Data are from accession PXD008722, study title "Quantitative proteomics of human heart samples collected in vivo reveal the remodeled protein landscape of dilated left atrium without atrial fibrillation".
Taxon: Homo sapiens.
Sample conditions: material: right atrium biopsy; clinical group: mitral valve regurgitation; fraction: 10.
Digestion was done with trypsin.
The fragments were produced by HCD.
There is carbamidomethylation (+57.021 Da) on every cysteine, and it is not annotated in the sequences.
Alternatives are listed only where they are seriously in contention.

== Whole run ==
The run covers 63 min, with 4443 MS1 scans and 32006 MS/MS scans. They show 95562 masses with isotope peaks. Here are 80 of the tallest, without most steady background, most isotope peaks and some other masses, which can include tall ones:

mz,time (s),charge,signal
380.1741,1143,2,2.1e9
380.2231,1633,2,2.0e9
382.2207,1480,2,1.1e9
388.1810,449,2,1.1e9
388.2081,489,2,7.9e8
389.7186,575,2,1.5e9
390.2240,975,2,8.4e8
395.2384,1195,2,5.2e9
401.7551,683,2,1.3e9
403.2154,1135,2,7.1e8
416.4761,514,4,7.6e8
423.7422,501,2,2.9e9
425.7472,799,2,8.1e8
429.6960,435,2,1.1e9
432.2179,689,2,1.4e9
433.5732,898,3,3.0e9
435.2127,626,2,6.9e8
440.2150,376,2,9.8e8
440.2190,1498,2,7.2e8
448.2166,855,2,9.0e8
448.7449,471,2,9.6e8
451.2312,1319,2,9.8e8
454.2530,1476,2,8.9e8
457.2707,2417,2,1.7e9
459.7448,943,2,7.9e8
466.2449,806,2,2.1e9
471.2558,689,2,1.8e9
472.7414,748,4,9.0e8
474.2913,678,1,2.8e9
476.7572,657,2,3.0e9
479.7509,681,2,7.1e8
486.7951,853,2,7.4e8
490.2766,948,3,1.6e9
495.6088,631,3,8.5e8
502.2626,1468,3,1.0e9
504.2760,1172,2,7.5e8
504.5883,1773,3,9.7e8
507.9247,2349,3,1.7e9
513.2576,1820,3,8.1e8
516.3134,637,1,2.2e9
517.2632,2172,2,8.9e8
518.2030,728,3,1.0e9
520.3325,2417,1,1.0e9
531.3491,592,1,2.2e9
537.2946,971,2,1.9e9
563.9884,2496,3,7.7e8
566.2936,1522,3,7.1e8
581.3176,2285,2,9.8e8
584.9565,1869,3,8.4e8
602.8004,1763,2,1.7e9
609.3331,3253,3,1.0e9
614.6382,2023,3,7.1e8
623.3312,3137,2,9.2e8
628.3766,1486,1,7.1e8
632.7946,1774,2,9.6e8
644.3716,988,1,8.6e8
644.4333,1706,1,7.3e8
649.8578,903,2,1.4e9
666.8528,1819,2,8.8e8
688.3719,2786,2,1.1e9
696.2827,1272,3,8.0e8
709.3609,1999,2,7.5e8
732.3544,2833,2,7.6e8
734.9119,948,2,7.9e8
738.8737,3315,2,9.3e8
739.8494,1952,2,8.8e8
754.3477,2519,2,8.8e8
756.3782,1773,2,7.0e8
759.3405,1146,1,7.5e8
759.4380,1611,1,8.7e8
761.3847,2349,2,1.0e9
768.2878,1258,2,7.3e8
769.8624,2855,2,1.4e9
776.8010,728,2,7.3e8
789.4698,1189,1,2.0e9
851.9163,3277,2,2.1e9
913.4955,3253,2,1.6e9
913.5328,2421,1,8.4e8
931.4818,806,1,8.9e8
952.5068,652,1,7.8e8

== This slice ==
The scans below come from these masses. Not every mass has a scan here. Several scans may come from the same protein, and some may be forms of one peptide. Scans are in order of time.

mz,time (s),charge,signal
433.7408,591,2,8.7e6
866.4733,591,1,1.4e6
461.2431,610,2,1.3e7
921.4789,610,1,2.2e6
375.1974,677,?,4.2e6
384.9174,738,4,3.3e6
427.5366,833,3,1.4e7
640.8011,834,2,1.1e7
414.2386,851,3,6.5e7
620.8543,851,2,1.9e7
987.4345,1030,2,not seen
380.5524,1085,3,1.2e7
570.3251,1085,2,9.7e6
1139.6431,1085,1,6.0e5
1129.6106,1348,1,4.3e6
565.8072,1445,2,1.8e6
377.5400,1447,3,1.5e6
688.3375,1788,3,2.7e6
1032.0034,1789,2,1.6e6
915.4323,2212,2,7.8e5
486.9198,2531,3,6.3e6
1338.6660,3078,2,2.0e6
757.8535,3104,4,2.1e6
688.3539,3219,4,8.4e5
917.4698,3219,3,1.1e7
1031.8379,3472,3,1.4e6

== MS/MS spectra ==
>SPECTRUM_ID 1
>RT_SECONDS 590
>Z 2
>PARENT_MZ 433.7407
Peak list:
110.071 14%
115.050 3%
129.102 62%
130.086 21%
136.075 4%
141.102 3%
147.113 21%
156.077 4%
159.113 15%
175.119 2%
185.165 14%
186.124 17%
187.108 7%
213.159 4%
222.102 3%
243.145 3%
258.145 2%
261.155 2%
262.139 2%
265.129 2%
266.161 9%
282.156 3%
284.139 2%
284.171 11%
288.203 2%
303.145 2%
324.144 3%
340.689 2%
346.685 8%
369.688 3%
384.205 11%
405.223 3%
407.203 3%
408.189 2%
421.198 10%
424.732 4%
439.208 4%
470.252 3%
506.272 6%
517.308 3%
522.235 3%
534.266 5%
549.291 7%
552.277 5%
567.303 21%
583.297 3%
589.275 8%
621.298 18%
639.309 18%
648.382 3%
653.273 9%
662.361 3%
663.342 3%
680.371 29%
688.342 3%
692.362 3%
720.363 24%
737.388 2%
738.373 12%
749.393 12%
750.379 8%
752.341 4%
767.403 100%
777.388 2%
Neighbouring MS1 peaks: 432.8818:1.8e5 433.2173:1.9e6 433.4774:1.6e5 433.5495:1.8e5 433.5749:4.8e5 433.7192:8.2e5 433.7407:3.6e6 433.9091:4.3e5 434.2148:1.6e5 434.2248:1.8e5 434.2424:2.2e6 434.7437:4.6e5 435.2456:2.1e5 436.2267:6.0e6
Fragment ions: [(147.113, "y1"), (262.139, "y2"), (517.308, "y4"), (680.371, "y5"), (340.689, "y5 2+"), (767.403, "y6"), (384.205, "y6 2+"), (187.108, "b2"), (506.272, "b4"), (720.363, "b6"), (129.102, "y1-H2O"), (130.086, "y1-NH3"), (662.361, "y5-H2O"), (663.342, "y5-NH3"), (749.393, "y6-H2O"), (750.379, "y6-NH3"), (159.113, "a2"), (424.732, "parent-H2O 2+"), (407.203, "internal SYR"), (534.266, "internal YRVD"), (136.075, "immonium Y")]
Assignment: VSYRVDK (confidence 0.99)

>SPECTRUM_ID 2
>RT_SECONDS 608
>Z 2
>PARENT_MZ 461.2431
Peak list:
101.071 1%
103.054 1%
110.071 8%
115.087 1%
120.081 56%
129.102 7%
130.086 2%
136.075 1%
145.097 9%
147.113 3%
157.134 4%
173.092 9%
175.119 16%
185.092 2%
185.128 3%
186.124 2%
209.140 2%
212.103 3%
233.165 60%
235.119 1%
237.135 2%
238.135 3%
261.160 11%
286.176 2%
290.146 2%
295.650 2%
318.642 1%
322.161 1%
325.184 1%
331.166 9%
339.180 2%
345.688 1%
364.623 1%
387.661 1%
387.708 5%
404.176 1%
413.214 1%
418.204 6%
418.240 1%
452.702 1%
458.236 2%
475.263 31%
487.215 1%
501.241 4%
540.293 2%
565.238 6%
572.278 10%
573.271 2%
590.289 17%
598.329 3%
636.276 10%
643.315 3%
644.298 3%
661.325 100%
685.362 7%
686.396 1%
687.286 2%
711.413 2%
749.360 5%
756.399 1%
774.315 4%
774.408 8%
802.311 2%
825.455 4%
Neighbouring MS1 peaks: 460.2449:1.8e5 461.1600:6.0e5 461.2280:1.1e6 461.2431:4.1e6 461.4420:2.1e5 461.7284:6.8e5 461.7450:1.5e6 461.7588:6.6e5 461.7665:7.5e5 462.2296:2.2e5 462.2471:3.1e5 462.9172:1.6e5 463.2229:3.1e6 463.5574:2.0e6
Fragment ions: [(175.119, "y1"), (290.146, "y2"), (418.240, "y3"), (475.263, "y4"), (238.135, "y4 2+"), (590.289, "y5"), (295.650, "y5 2+"), (661.325, "y6"), (331.166, "y6 2+"), (774.408, "y7"), (387.708, "y7 2+"), (261.160, "b2"), (458.236, "y4-NH3"), (572.278, "y5-H2O"), (643.315, "y6-H2O"), (644.298, "y6-NH3"), (322.161, "y6-H2O 2+"), (756.399, "y7-H2O"), (233.165, "a2"), (157.134, "internal IA-CO"), (185.128, "internal IA"), (186.124, "internal GK"), (120.081, "immonium F")]
Assignment: FIADGKDR (confidence 0.99)

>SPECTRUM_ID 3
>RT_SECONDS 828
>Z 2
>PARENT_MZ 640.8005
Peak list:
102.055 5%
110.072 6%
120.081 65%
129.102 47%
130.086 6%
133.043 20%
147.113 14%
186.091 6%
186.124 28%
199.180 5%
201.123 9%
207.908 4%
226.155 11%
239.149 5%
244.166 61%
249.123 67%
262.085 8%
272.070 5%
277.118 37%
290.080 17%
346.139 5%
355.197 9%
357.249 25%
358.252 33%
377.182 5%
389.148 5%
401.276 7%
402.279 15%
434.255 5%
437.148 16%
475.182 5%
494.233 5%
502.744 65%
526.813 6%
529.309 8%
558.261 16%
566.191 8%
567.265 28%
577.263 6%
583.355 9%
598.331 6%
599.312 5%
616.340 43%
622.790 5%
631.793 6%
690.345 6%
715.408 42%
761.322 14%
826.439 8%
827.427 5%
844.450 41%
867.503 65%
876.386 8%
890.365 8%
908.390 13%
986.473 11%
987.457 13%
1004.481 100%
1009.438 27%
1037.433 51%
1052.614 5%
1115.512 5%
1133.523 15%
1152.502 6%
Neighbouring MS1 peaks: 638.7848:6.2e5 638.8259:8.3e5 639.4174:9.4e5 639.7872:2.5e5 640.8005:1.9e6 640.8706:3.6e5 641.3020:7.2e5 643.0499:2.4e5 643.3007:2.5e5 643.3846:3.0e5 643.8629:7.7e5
Fragment ions: [(147.113, "y1"), (244.166, "y2"), (529.309, "y4"), (616.340, "y5"), (715.408, "y6"), (844.450, "y7"), (1004.481, "y8"), (502.744, "y8 2+"), (1133.523, "y9"), (567.265, "y9 2+"), (277.118, "b2"), (437.148, "b3"), (566.191, "b4"), (908.390, "b7"), (1037.433, "b8"), (129.102, "y1-H2O"), (130.086, "y1-NH3"), (226.155, "y2-H2O"), (355.197, "y3-H2O"), (598.331, "y5-H2O"), (599.312, "y5-NH3"), (826.439, "y7-H2O"), (827.427, "y7-NH3"), (986.473, "y8-H2O"), (987.457, "y8-NH3"), (494.233, "y8-NH3 2+"), (1115.512, "y9-H2O"), (558.261, "y9-H2O 2+"), (249.123, "a2"), (1009.438, "a8"), (631.793, "parent-H2O 2+"), (262.085, "internal EC-CO"), (272.070, "internal EC-H2O"), (290.080, "internal EC"), (389.148, "internal CEV"), (102.055, "immonium E"), (120.081, "immonium F"), (133.043, "immonium C(cam)")]
Assignment: FECEVSREPK (confidence 0.99)

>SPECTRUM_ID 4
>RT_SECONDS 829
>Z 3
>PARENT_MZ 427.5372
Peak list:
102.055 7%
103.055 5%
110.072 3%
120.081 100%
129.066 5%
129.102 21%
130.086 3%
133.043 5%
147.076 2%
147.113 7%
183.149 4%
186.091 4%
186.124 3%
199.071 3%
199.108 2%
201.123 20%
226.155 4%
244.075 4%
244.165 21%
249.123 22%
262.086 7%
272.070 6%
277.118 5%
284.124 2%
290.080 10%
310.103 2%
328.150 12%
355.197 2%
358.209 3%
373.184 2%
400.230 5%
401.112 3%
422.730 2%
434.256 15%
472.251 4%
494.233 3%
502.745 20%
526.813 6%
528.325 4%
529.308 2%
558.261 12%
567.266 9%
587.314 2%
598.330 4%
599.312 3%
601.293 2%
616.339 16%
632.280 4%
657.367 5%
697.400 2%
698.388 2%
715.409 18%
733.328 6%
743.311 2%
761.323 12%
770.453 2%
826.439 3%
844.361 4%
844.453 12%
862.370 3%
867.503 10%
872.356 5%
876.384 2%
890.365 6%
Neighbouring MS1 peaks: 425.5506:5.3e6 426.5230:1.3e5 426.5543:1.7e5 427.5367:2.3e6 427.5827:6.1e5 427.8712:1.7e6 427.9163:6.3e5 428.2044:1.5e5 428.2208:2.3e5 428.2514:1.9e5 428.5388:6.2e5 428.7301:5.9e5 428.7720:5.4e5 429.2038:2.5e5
Same neutral mass as scan 3, in a different charge state and at about the same time. Shared peaks include that scan's y1, y2, y4, y5, y6, y7, y8 2+ and y9 2+.
Fragment ions: [(147.113, "y1"), (244.165, "y2"), (529.308, "y4"), (616.339, "y5"), (715.409, "y6"), (358.209, "y6 2+"), (844.453, "y7"), (422.730, "y7 2+"), (502.745, "y8 2+"), (567.266, "y9 2+"), (277.118, "b2"), (129.102, "y1-H2O"), (130.086, "y1-NH3"), (226.155, "y2-H2O"), (355.197, "y3-H2O"), (598.330, "y5-H2O"), (599.312, "y5-NH3"), (697.400, "y6-H2O"), (698.388, "y6-NH3"), (826.439, "y7-H2O"), (494.233, "y8-NH3 2+"), (558.261, "y9-H2O 2+"), (249.123, "a2"), (262.086, "internal EC-CO"), (272.070, "internal EC-H2O"), (290.080, "internal EC"), (373.184, "internal SRE"), (472.251, "internal EVSR"), (102.055, "immonium E"), (120.081, "immonium F"), (133.043, "immonium C(cam)")]
Assignment: FECEVSREPK (confidence 0.99)

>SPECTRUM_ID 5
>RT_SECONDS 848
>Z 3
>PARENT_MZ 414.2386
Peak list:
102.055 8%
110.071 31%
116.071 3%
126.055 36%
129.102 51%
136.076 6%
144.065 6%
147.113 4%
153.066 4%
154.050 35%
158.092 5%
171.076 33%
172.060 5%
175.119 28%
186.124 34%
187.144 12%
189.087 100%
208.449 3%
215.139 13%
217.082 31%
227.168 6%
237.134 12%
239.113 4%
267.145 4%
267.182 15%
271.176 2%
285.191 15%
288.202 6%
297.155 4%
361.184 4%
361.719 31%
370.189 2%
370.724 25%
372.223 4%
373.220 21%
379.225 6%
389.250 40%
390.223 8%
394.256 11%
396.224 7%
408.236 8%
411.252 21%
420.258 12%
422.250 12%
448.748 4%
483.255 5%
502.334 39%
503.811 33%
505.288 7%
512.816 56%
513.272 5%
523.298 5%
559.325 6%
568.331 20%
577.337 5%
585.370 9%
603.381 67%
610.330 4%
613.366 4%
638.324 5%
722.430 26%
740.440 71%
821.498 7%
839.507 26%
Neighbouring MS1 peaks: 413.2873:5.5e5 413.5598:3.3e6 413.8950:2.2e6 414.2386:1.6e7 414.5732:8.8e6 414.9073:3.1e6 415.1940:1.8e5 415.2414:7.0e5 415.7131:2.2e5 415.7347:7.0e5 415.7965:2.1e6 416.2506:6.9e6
Fragment ions: [(175.119, "y1"), (288.202, "y2"), (389.250, "y3"), (502.334, "y4"), (603.381, "y5"), (740.440, "y6"), (370.724, "y6 2+"), (839.507, "y7"), (420.258, "y7 2+"), (512.816, "y9 2+"), (577.337, "y10 2+"), (217.082, "b2"), (638.324, "b6"), (370.189, "b7 2+"), (158.092, "y1-NH3"), (271.176, "y2-NH3"), (372.223, "y3-NH3"), (186.124, "y3-H2O 2+"), (585.370, "y5-H2O"), (722.430, "y6-H2O"), (361.719, "y6-H2O 2+"), (821.498, "y7-H2O"), (411.252, "y7-H2O 2+"), (503.811, "y9-H2O 2+"), (568.331, "y10-H2O 2+"), (483.255, "b5-H2O"), (361.184, "b7-H2O 2+"), (189.087, "a2"), (610.330, "a6"), (408.236, "parent-H2O 3+"), (187.144, "internal TL-CO"), (215.139, "internal TL"), (237.134, "internal VH"), (239.113, "internal HT"), (285.191, "internal GKV"), (422.250, "internal GKVH"), (102.055, "immonium E"), (110.071, "immonium H")]
Assignment: SEGKVHTLTLR (confidence 0.99)

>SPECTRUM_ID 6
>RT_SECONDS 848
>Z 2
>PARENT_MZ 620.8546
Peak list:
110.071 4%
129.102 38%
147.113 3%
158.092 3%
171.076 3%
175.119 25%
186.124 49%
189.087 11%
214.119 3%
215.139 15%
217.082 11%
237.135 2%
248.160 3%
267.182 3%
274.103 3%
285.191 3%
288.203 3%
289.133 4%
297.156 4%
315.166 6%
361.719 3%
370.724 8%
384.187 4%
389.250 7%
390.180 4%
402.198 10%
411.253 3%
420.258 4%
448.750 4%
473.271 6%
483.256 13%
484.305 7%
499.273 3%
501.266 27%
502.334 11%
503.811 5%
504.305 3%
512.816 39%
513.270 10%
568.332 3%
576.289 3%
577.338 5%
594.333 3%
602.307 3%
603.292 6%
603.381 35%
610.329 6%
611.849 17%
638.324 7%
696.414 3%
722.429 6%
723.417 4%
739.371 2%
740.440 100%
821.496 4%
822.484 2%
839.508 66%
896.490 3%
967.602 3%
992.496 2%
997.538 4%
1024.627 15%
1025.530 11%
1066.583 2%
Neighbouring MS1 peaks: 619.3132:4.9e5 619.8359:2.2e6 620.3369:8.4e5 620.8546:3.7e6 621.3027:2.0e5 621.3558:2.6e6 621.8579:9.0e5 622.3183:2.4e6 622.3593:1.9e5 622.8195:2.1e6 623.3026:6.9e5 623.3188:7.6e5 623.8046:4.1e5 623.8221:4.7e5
The same neutral mass as scan 5, in a different charge state and at about the same time. The peaks in common include that scan's y4, y5, y6, y6 2+, y7, y7 2+, y9 2+ and y10 2+.
Fragment ions: [(175.119, "y1"), (288.203, "y2"), (389.250, "y3"), (502.334, "y4"), (603.381, "y5"), (740.440, "y6"), (370.724, "y6 2+"), (839.508, "y7"), (420.258, "y7 2+"), (967.602, "y8"), (484.305, "y8 2+"), (1024.627, "y9"), (512.816, "y9 2+"), (577.338, "y10 2+"), (217.082, "b2"), (274.103, "b3"), (402.198, "b4"), (501.266, "b5"), (638.324, "b6"), (739.371, "b7"), (1066.583, "b10"), (158.092, "y1-NH3"), (722.429, "y6-H2O"), (723.417, "y6-NH3"), (361.719, "y6-H2O 2+"), (821.496, "y7-H2O"), (822.484, "y7-NH3"), (411.253, "y7-H2O 2+"), (503.811, "y9-H2O 2+"), (504.305, "y9-NH3 2+"), (568.332, "y10-H2O 2+"), (384.187, "b4-H2O"), (483.256, "b5-H2O"), (189.087, "a2"), (473.271, "a5"), (610.329, "a6"), (611.849, "parent-H2O 2+"), (186.124, "internal GK"), (215.139, "internal TL"), (237.135, "internal VH"), (285.191, "internal GKV"), (297.156, "internal EGK-H2O"), (315.166, "internal EGK"), (110.071, "immonium H")]
Assignment: SEGKVHTLTLR (confidence 0.99)

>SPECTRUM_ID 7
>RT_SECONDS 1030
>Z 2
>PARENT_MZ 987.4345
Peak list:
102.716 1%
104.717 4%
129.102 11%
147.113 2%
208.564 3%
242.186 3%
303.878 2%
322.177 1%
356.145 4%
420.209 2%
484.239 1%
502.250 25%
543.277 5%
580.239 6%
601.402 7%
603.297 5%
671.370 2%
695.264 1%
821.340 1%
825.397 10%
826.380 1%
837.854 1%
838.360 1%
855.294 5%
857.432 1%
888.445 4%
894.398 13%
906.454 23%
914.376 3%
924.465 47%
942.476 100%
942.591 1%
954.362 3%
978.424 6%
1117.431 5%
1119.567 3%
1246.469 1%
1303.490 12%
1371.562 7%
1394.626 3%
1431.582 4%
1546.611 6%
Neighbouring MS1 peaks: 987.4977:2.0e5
Fragment ions: [(147.113, "y1"), (420.209, "y4"), (580.239, "y5"), (695.264, "y6"), (855.294, "y7"), (954.362, "y8"), (1117.431, "y9"), (1246.469, "y10"), (1303.490, "y11"), (1431.582, "y12"), (1546.611, "y13"), (837.854, "y14 2+"), (894.398, "y15 2+"), (543.277, "b5"), (671.370, "b6"), (857.432, "b8"), (1119.567, "b10"), (1394.626, "b12"), (914.376, "b16 2+"), (129.102, "y1-H2O"), (978.424, "parent-H2O 2+"), (838.360, "y14 2+ M+1")]
Assignment: ADLKDKGEYVCDCGTDK (confidence 0.99)

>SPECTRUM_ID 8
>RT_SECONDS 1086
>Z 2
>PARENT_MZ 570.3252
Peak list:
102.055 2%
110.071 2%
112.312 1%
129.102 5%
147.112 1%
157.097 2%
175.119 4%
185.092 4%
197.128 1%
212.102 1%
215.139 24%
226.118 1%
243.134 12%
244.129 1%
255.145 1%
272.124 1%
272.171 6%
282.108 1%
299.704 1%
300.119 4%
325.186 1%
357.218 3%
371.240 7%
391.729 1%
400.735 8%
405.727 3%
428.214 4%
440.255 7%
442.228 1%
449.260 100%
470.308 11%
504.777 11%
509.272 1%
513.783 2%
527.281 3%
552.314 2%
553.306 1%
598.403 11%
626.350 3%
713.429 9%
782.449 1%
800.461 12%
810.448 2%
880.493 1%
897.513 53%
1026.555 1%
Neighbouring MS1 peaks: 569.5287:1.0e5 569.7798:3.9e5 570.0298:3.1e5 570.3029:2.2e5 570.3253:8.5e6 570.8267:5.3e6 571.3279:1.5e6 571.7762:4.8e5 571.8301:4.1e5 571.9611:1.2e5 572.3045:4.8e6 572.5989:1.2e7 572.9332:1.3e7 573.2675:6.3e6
Fragment ions: [(175.119, "y1"), (272.171, "y2"), (371.240, "y3"), (470.308, "y4"), (598.403, "y5"), (299.704, "y5 2+"), (713.429, "y6"), (357.218, "y6 2+"), (800.461, "y7"), (400.735, "y7 2+"), (897.513, "y8"), (449.260, "y8 2+"), (1026.555, "y9"), (513.783, "y9 2+"), (243.134, "b2"), (255.145, "y2-NH3"), (782.449, "y7-H2O"), (391.729, "y7-H2O 2+"), (880.493, "y8-NH3"), (440.255, "y8-H2O 2+"), (504.777, "y9-H2O 2+"), (215.139, "a2"), (157.097, "internal PS-CO"), (185.092, "internal PS"), (197.128, "internal VP"), (244.129, "internal DK"), (282.108, "internal PSD-H2O"), (300.119, "internal PSD"), (428.214, "internal PSDK"), (527.281, "internal PSDKV"), (626.350, "internal PSDKVV"), (102.055, "immonium E")]
Assignment: LEPSDKVVPR (confidence 0.99)

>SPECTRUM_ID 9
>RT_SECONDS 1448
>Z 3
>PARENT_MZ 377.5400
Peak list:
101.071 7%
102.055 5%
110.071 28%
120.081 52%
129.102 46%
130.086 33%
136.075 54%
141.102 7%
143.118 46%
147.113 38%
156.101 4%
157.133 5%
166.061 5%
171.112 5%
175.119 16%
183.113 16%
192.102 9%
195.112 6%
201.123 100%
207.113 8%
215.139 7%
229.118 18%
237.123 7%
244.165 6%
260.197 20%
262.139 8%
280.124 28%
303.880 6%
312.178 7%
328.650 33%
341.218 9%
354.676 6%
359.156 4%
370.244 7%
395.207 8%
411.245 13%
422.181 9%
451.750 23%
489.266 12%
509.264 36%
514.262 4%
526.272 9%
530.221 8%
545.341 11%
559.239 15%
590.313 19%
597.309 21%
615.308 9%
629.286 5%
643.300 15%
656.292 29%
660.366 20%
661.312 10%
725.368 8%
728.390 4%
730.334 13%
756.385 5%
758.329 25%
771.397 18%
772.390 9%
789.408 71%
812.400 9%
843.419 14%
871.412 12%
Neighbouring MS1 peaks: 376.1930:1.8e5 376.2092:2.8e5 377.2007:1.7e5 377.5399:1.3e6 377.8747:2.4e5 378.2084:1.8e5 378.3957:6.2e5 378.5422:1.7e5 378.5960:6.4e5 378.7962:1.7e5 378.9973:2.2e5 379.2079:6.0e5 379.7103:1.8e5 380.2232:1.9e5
Fragment ions: [(147.113, "y1"), (260.197, "y2"), (545.341, "y4"), (660.366, "y5"), (789.408, "y6"), (395.207, "y6 2+"), (451.750, "y7 2+"), (509.264, "y8 2+"), (229.118, "b2"), (871.412, "b7"), (129.102, "y1-H2O"), (130.086, "y1-NH3"), (771.397, "y6-H2O"), (772.390, "y6-NH3"), (201.123, "a2"), (843.419, "a7"), (514.262, "internal IEDR"), (530.221, "internal EDRE"), (102.055, "immonium E")]
Assignment: LDIEDREIK (confidence 0.99)

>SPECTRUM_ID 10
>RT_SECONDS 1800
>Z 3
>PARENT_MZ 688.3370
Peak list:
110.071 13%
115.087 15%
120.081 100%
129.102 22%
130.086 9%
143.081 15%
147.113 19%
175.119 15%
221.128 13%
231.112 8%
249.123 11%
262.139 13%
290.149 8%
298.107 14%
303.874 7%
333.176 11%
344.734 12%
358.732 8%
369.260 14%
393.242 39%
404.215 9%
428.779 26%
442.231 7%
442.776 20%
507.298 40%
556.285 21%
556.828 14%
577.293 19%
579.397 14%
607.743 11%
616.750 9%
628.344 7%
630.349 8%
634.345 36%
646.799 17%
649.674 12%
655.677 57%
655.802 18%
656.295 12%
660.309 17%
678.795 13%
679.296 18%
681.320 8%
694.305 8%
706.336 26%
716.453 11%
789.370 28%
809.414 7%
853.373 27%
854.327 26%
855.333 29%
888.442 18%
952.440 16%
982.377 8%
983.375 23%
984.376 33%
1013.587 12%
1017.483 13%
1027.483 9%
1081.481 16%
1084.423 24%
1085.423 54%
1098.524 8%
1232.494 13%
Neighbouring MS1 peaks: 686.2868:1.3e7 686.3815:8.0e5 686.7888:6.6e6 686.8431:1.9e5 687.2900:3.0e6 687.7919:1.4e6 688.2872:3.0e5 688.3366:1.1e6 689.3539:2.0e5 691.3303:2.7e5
Fragment ions: [(175.119, "y1"), (577.293, "y5"), (706.336, "y6"), (853.373, "y7"), (952.440, "y8"), (1081.481, "y9"), (369.260, "b3"), (579.397, "b5"), (716.453, "b6"), (358.732, "b6 2+"), (442.231, "b7 2+"), (556.285, "b9 2+"), (789.370, "y7-CH4SO"), (888.442, "y8-CH4SO"), (1017.483, "y9-CH4SO"), (393.242, "b7-H3PO4 2+"), (442.776, "b8-H3PO4 2+"), (1013.587, "b9-H3PO4"), (507.298, "b9-H3PO4 2+"), (556.828, "b10-H3PO4 2+"), (630.349, "b11-H3PO4 2+"), (655.677, "parent-H3PO4 3+"), (110.071, "immonium H")]
Assignment: LVRPLHS[+79.9663]VEVM[+15.9949]ETETAR (confidence 0.99)

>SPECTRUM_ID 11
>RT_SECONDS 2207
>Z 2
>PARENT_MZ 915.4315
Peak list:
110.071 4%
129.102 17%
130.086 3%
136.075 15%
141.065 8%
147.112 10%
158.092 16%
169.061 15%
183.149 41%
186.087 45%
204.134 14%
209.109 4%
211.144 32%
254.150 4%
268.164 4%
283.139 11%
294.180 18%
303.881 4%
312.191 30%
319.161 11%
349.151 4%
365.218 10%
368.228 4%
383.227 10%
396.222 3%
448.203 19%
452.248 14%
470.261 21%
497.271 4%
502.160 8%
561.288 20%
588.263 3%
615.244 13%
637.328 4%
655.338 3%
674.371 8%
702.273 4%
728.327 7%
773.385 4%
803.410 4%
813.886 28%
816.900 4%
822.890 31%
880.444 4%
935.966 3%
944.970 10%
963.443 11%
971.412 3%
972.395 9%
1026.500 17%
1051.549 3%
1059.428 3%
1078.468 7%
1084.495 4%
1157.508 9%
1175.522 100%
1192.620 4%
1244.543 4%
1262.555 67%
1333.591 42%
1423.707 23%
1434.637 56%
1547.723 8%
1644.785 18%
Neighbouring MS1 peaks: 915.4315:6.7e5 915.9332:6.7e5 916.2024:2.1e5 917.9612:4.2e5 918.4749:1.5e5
Fragment ions: [(147.112, "y1"), (204.134, "y2"), (319.161, "y3"), (448.203, "y4"), (561.288, "y5"), (674.371, "y6"), (803.410, "y7"), (963.443, "y8"), (1078.468, "y9"), (1175.522, "y10"), (588.263, "y10 2+"), (1262.555, "y11"), (1333.591, "y12"), (1434.637, "y13"), (1547.723, "y14"), (1644.785, "y15"), (822.890, "y15 2+"), (186.087, "b2"), (283.139, "b3"), (396.222, "b4"), (497.271, "b5"), (655.338, "b7"), (129.102, "y1-H2O"), (130.086, "y1-NH3"), (1157.508, "y10-H2O"), (1244.543, "y11-H2O"), (813.886, "y15-H2O 2+"), (169.061, "b2-NH3"), (637.328, "b7-H2O"), (158.092, "a2"), (368.228, "a4"), (183.149, "internal PL-CO"), (211.144, "internal PL"), (294.180, "internal PLT-H2O"), (312.191, "internal PLT"), (383.227, "internal PLTA"), (470.261, "internal PLTAS"), (502.160, "internal PDCE"), (615.244, "internal PDCEI"), (728.327, "internal PDCEII")]
Assignment: GQPLTASPDCEIIEDGK (confidence 0.99)

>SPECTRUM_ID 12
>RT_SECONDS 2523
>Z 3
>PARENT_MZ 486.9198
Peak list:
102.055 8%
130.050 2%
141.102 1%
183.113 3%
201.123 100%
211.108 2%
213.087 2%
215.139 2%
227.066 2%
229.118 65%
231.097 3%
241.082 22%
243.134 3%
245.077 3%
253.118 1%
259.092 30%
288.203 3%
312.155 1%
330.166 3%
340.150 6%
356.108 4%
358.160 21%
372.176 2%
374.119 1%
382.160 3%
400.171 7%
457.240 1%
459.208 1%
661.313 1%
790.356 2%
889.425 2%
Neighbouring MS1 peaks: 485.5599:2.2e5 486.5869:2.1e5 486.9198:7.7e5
Fragment ions: [(288.203, "y2"), (661.313, "y5"), (790.356, "y6"), (889.425, "y7"), (457.240, "b5"), (102.055, "immonium E")]
Assignment: SAANLIVEEEDLR (confidence 0.90)

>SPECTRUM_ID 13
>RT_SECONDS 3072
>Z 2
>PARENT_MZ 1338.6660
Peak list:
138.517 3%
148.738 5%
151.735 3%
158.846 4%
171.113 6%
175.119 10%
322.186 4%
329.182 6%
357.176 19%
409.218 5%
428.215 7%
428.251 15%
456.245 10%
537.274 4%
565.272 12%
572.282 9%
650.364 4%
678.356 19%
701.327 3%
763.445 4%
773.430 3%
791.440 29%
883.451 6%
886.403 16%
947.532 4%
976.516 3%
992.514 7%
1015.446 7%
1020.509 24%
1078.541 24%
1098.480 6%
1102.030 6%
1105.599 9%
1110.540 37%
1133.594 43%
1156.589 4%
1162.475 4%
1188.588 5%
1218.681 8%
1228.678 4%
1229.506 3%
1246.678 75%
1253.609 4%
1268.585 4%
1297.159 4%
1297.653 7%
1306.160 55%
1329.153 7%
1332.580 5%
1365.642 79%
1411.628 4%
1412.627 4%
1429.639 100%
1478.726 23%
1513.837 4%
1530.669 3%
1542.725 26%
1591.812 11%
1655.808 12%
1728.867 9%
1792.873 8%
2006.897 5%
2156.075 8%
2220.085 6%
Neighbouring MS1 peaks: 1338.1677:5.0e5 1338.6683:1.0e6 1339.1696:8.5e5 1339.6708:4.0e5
Fragment ions: [(175.119, "y1"), (322.186, "y2"), (409.218, "y3"), (572.282, "y4"), (701.327, "y5"), (886.403, "y7"), (1015.446, "y8"), (1162.475, "y9"), (1332.580, "y11"), (1429.639, "y12"), (1542.725, "y13"), (1655.808, "y14"), (1792.873, "y15"), (2220.085, "y19"), (1110.540, "y19 2+"), (1188.588, "y21 2+"), (171.113, "b2"), (357.176, "b4"), (456.245, "b5"), (883.451, "b9"), (1020.509, "b10"), (1133.594, "b11"), (1246.678, "b12"), (1513.837, "b15"), (1098.480, "y9-CH4SO"), (1268.585, "y11-CH4SO"), (1365.642, "y12-CH4SO"), (1411.628, "y12-H2O"), (1478.726, "y13-CH4SO"), (1591.812, "y14-CH4SO"), (1728.867, "y15-CH4SO"), (2156.075, "y19-CH4SO"), (1078.541, "y19-CH4SO 2+"), (1102.030, "y19-NH3 2+"), (1156.589, "y21-CH4SO 2+"), (1228.678, "b12-H2O"), (329.182, "a4"), (428.251, "a5"), (992.514, "a10"), (1105.599, "a11"), (1218.681, "a12"), (1306.160, "parent-CH4SO 2+"), (1329.153, "parent-H2O 2+"), (428.215, "internal PTTQ"), (565.272, "internal PTTQH"), (678.356, "internal PTTQHL"), (1412.627, "y12-H2O M+1")]
Assignment: VAEGVPTTQHLLPGLM[+15.9949]EGQEYSFR isolated at M+1 (confidence 0.99)

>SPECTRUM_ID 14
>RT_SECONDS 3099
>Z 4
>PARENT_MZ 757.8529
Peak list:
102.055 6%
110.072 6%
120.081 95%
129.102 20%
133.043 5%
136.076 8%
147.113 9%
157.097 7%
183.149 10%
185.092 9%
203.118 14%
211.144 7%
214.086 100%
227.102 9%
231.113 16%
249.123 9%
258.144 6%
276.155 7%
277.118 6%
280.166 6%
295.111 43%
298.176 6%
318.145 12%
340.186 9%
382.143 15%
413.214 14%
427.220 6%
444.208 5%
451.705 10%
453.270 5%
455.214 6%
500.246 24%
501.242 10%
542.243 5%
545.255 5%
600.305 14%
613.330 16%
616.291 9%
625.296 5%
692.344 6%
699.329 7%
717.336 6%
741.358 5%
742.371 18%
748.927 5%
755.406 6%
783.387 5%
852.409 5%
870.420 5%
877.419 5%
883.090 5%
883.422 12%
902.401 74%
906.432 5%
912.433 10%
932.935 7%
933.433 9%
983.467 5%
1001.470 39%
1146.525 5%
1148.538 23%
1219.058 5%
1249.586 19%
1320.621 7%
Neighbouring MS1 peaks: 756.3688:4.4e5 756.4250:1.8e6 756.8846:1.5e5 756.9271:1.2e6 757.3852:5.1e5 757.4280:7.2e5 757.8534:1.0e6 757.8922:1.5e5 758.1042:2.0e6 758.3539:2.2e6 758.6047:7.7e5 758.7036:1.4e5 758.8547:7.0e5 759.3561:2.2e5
Fragment ions: [(147.113, "y1"), (276.155, "y2"), (413.214, "y3"), (500.246, "y4"), (613.330, "y5"), (742.371, "y6"), (902.401, "y7"), (451.705, "y7 2+"), (1001.470, "y8"), (501.242, "y8 2+"), (1148.538, "y9"), (1249.586, "y10"), (625.296, "y10 2+"), (1320.621, "y11"), (932.935, "y16 2+"), (1219.058, "y21 2+"), (883.090, "y23 3+"), (295.111, "b2"), (382.143, "b3"), (129.102, "y1-H2O"), (258.144, "y2-H2O"), (983.467, "y8-H2O"), (616.291, "y10-H2O 2+"), (231.113, "b2-CH4SO"), (318.145, "b3-CH4SO"), (157.097, "internal SP-CO"), (183.149, "internal PL-CO"), (185.092, "internal SP"), (211.144, "internal PL"), (249.123, "internal TF"), (280.166, "internal SPL-H2O"), (298.176, "internal SPL"), (340.186, "internal PLE"), (427.220, "internal SPLE"), (444.208, "internal DQTV"), (455.214, "internal PLED"), (102.055, "immonium E"), (110.072, "immonium H"), (120.081, "immonium F"), (133.043, "immonium C(cam)"), (883.422, "y23 3+ M+1"), (933.433, "y16 2+ M+1")]
Assignment: FM[+15.9949]SPLEDQTVKEGETATFVCELSHEK (confidence 0.99)

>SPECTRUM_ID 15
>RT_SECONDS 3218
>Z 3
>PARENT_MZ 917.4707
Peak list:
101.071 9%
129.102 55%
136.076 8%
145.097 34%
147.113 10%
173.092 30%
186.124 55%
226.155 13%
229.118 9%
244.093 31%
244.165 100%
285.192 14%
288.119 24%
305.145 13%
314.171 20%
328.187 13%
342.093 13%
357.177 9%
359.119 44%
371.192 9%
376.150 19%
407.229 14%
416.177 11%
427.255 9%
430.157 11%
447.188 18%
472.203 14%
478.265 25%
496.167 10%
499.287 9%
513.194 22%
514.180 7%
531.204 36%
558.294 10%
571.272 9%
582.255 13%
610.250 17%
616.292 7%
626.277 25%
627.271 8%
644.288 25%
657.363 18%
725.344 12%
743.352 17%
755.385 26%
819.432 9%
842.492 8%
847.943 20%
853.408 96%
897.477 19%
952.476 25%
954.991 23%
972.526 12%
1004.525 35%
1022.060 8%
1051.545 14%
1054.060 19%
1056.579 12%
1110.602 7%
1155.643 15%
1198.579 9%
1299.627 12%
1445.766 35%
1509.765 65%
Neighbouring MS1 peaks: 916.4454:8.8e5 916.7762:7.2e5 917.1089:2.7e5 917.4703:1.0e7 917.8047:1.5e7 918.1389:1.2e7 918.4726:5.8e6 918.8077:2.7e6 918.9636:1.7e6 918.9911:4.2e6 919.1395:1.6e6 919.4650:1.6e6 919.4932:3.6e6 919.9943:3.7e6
Fragment ions: [(147.113, "y1"), (244.165, "y2"), (407.229, "y3"), (478.265, "y4"), (853.408, "y7"), (952.476, "y8"), (1051.545, "y9"), (1198.579, "y10"), (1299.627, "y11"), (1509.765, "y13"), (755.385, "y13 2+"), (819.432, "y14 2+"), (847.943, "y15 2+"), (897.477, "y16 2+"), (954.991, "y17 2+"), (1004.525, "y18 2+"), (1054.060, "y19 2+"), (1110.602, "y20 2+"), (173.092, "b2"), (288.119, "b3"), (416.177, "b4"), (531.204, "b5"), (644.288, "b6"), (743.352, "b7"), (129.102, "y1-H2O"), (226.155, "y2-H2O"), (1445.766, "y13-CH4SO"), (972.526, "y18-CH4SO 2+"), (1022.060, "y19-CH4SO 2+"), (513.194, "b5-H2O"), (514.180, "b5-NH3"), (626.277, "b6-H2O"), (725.344, "b7-H2O"), (145.097, "a2"), (616.292, "a6"), (186.124, "internal GK"), (229.118, "internal DL"), (244.093, "internal DQ"), (285.192, "internal VGK"), (314.171, "internal VVD"), (328.187, "internal DLV"), (357.177, "internal QDL"), (359.119, "internal DQD"), (371.192, "internal VDVG"), (376.150, "internal PYD"), (427.255, "internal DLVV"), (430.157, "internal ADQD"), (447.188, "internal PYDA"), (472.203, "internal DQDL"), (558.294, "internal PLTM[+15.9949]V"), (610.250, "internal PYDAY"), (657.363, "internal PLTM[+15.9949]VV"), (101.071, "immonium Q"), (136.076, "immonium Y")]
Assignment: TADQDLVVDVGKPLTM[+15.9949]VVPYDAYPK (confidence 0.99)

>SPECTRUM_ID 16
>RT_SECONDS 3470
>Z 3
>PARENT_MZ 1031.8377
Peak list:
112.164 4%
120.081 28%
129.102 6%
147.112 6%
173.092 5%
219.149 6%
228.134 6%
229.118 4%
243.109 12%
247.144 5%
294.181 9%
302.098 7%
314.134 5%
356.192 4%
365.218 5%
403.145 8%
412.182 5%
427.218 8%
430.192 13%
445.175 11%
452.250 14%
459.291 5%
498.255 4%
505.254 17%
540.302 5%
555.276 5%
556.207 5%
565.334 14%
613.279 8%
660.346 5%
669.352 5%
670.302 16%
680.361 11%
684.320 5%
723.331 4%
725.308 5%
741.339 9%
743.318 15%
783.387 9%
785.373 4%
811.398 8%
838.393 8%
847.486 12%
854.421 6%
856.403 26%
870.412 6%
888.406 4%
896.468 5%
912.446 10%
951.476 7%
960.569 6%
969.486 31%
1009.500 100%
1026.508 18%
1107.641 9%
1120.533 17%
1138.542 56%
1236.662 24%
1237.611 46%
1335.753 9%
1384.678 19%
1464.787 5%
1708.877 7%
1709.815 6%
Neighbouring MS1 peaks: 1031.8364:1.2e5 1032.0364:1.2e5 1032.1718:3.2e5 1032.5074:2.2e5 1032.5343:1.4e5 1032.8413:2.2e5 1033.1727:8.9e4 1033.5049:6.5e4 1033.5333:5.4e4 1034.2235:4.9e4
Fragment ions: [(147.112, "y1"), (294.181, "y2"), (365.218, "y3"), (452.250, "y4"), (565.334, "y5"), (680.361, "y6"), (811.398, "y7"), (912.446, "y8"), (1009.500, "y9"), (505.254, "y9 2+"), (1138.542, "y10"), (1237.611, "y11"), (1384.678, "y12"), (228.134, "b3"), (430.192, "b5"), (743.318, "b8"), (856.403, "b9"), (969.486, "b10"), (1026.508, "b11"), (1709.815, "b18"), (129.102, "y1-H2O"), (1120.533, "y10-H2O"), (412.182, "b5-H2O"), (725.308, "b8-H2O"), (838.393, "b9-H2O"), (951.476, "b10-H2O"), (173.092, "internal TA"), (219.149, "internal FV-CO"), (229.118, "internal VE"), (247.144, "internal FV"), (302.098, "internal ADD"), (314.134, "internal PSE"), (403.145, "internal TADD"), (427.218, "internal PSEI"), (445.175, "internal PTMD"), (498.255, "internal PLTAD"), (540.302, "internal PSEIL"), (613.279, "internal PLTADD"), (120.081, "immonium F")]
Assignment: AGVSDPSEILGPLTADDAFVEPTMDLSAFK (confidence 0.99)

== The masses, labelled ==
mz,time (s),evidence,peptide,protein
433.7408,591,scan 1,VSYRVDK,TTN
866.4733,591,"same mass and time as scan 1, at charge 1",VSYRVDK,TTN
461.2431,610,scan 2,FIADGKDR,TTN
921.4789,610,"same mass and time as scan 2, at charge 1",FIADGKDR,TTN
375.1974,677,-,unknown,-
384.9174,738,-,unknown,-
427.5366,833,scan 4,FECEVSREPK,TTN
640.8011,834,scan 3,FECEVSREPK,TTN
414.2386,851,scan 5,SEGKVHTLTLR,TTN
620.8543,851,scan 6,SEGKVHTLTLR,TTN
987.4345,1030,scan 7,ADLKDKGEYVCDCGTDK,TTN
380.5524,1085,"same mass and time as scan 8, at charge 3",LEPSDKVVPR,TTN
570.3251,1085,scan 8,LEPSDKVVPR,TTN
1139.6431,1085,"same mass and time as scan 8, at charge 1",LEPSDKVVPR,TTN
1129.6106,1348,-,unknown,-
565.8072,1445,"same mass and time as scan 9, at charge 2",LDIEDREIK,TTN
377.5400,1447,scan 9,LDIEDREIK,TTN
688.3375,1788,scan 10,LVRPLHS[+79.9663]VEVM[+15.9949]ETETAR,TTN
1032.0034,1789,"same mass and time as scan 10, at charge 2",LVRPLHS[+79.9663]VEVM[+15.9949]ETETAR,TTN
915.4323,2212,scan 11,GQPLTASPDCEIIEDGK,TTN
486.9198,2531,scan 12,SAANLIVEEEDLR,TTN
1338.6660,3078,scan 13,VAEGVPTTQHLLPGLM[+15.9949]EGQEYSFR isolated at M+1,TTN
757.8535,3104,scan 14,FM[+15.9949]SPLEDQTVKEGETATFVCELSHEK,TTN
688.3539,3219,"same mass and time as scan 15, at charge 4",TADQDLVVDVGKPLTM[+15.9949]VVPYDAYPK,TTN
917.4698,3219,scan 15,TADQDLVVDVGKPLTM[+15.9949]VVPYDAYPK,TTN
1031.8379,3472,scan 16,AGVSDPSEILGPLTADDAFVEPTMDLSAFK,TTN

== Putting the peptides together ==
- Scans 1, 2, 3, 4, 5, 6, 7, 8, 9, 10, 11, 12, 13, 14, 15 and 16: 14 peptides of Titin (TTN, Q8WZ42). These scans cover residues 12093-12100, 12503-12528, 12650-12666, 12714-12730, 12786-12795, 13027-13052, 13162-13182, 13650-13662, 13706-13712, 13931-13955, 14299-14328 and 14960-14983 of its 34350 residues.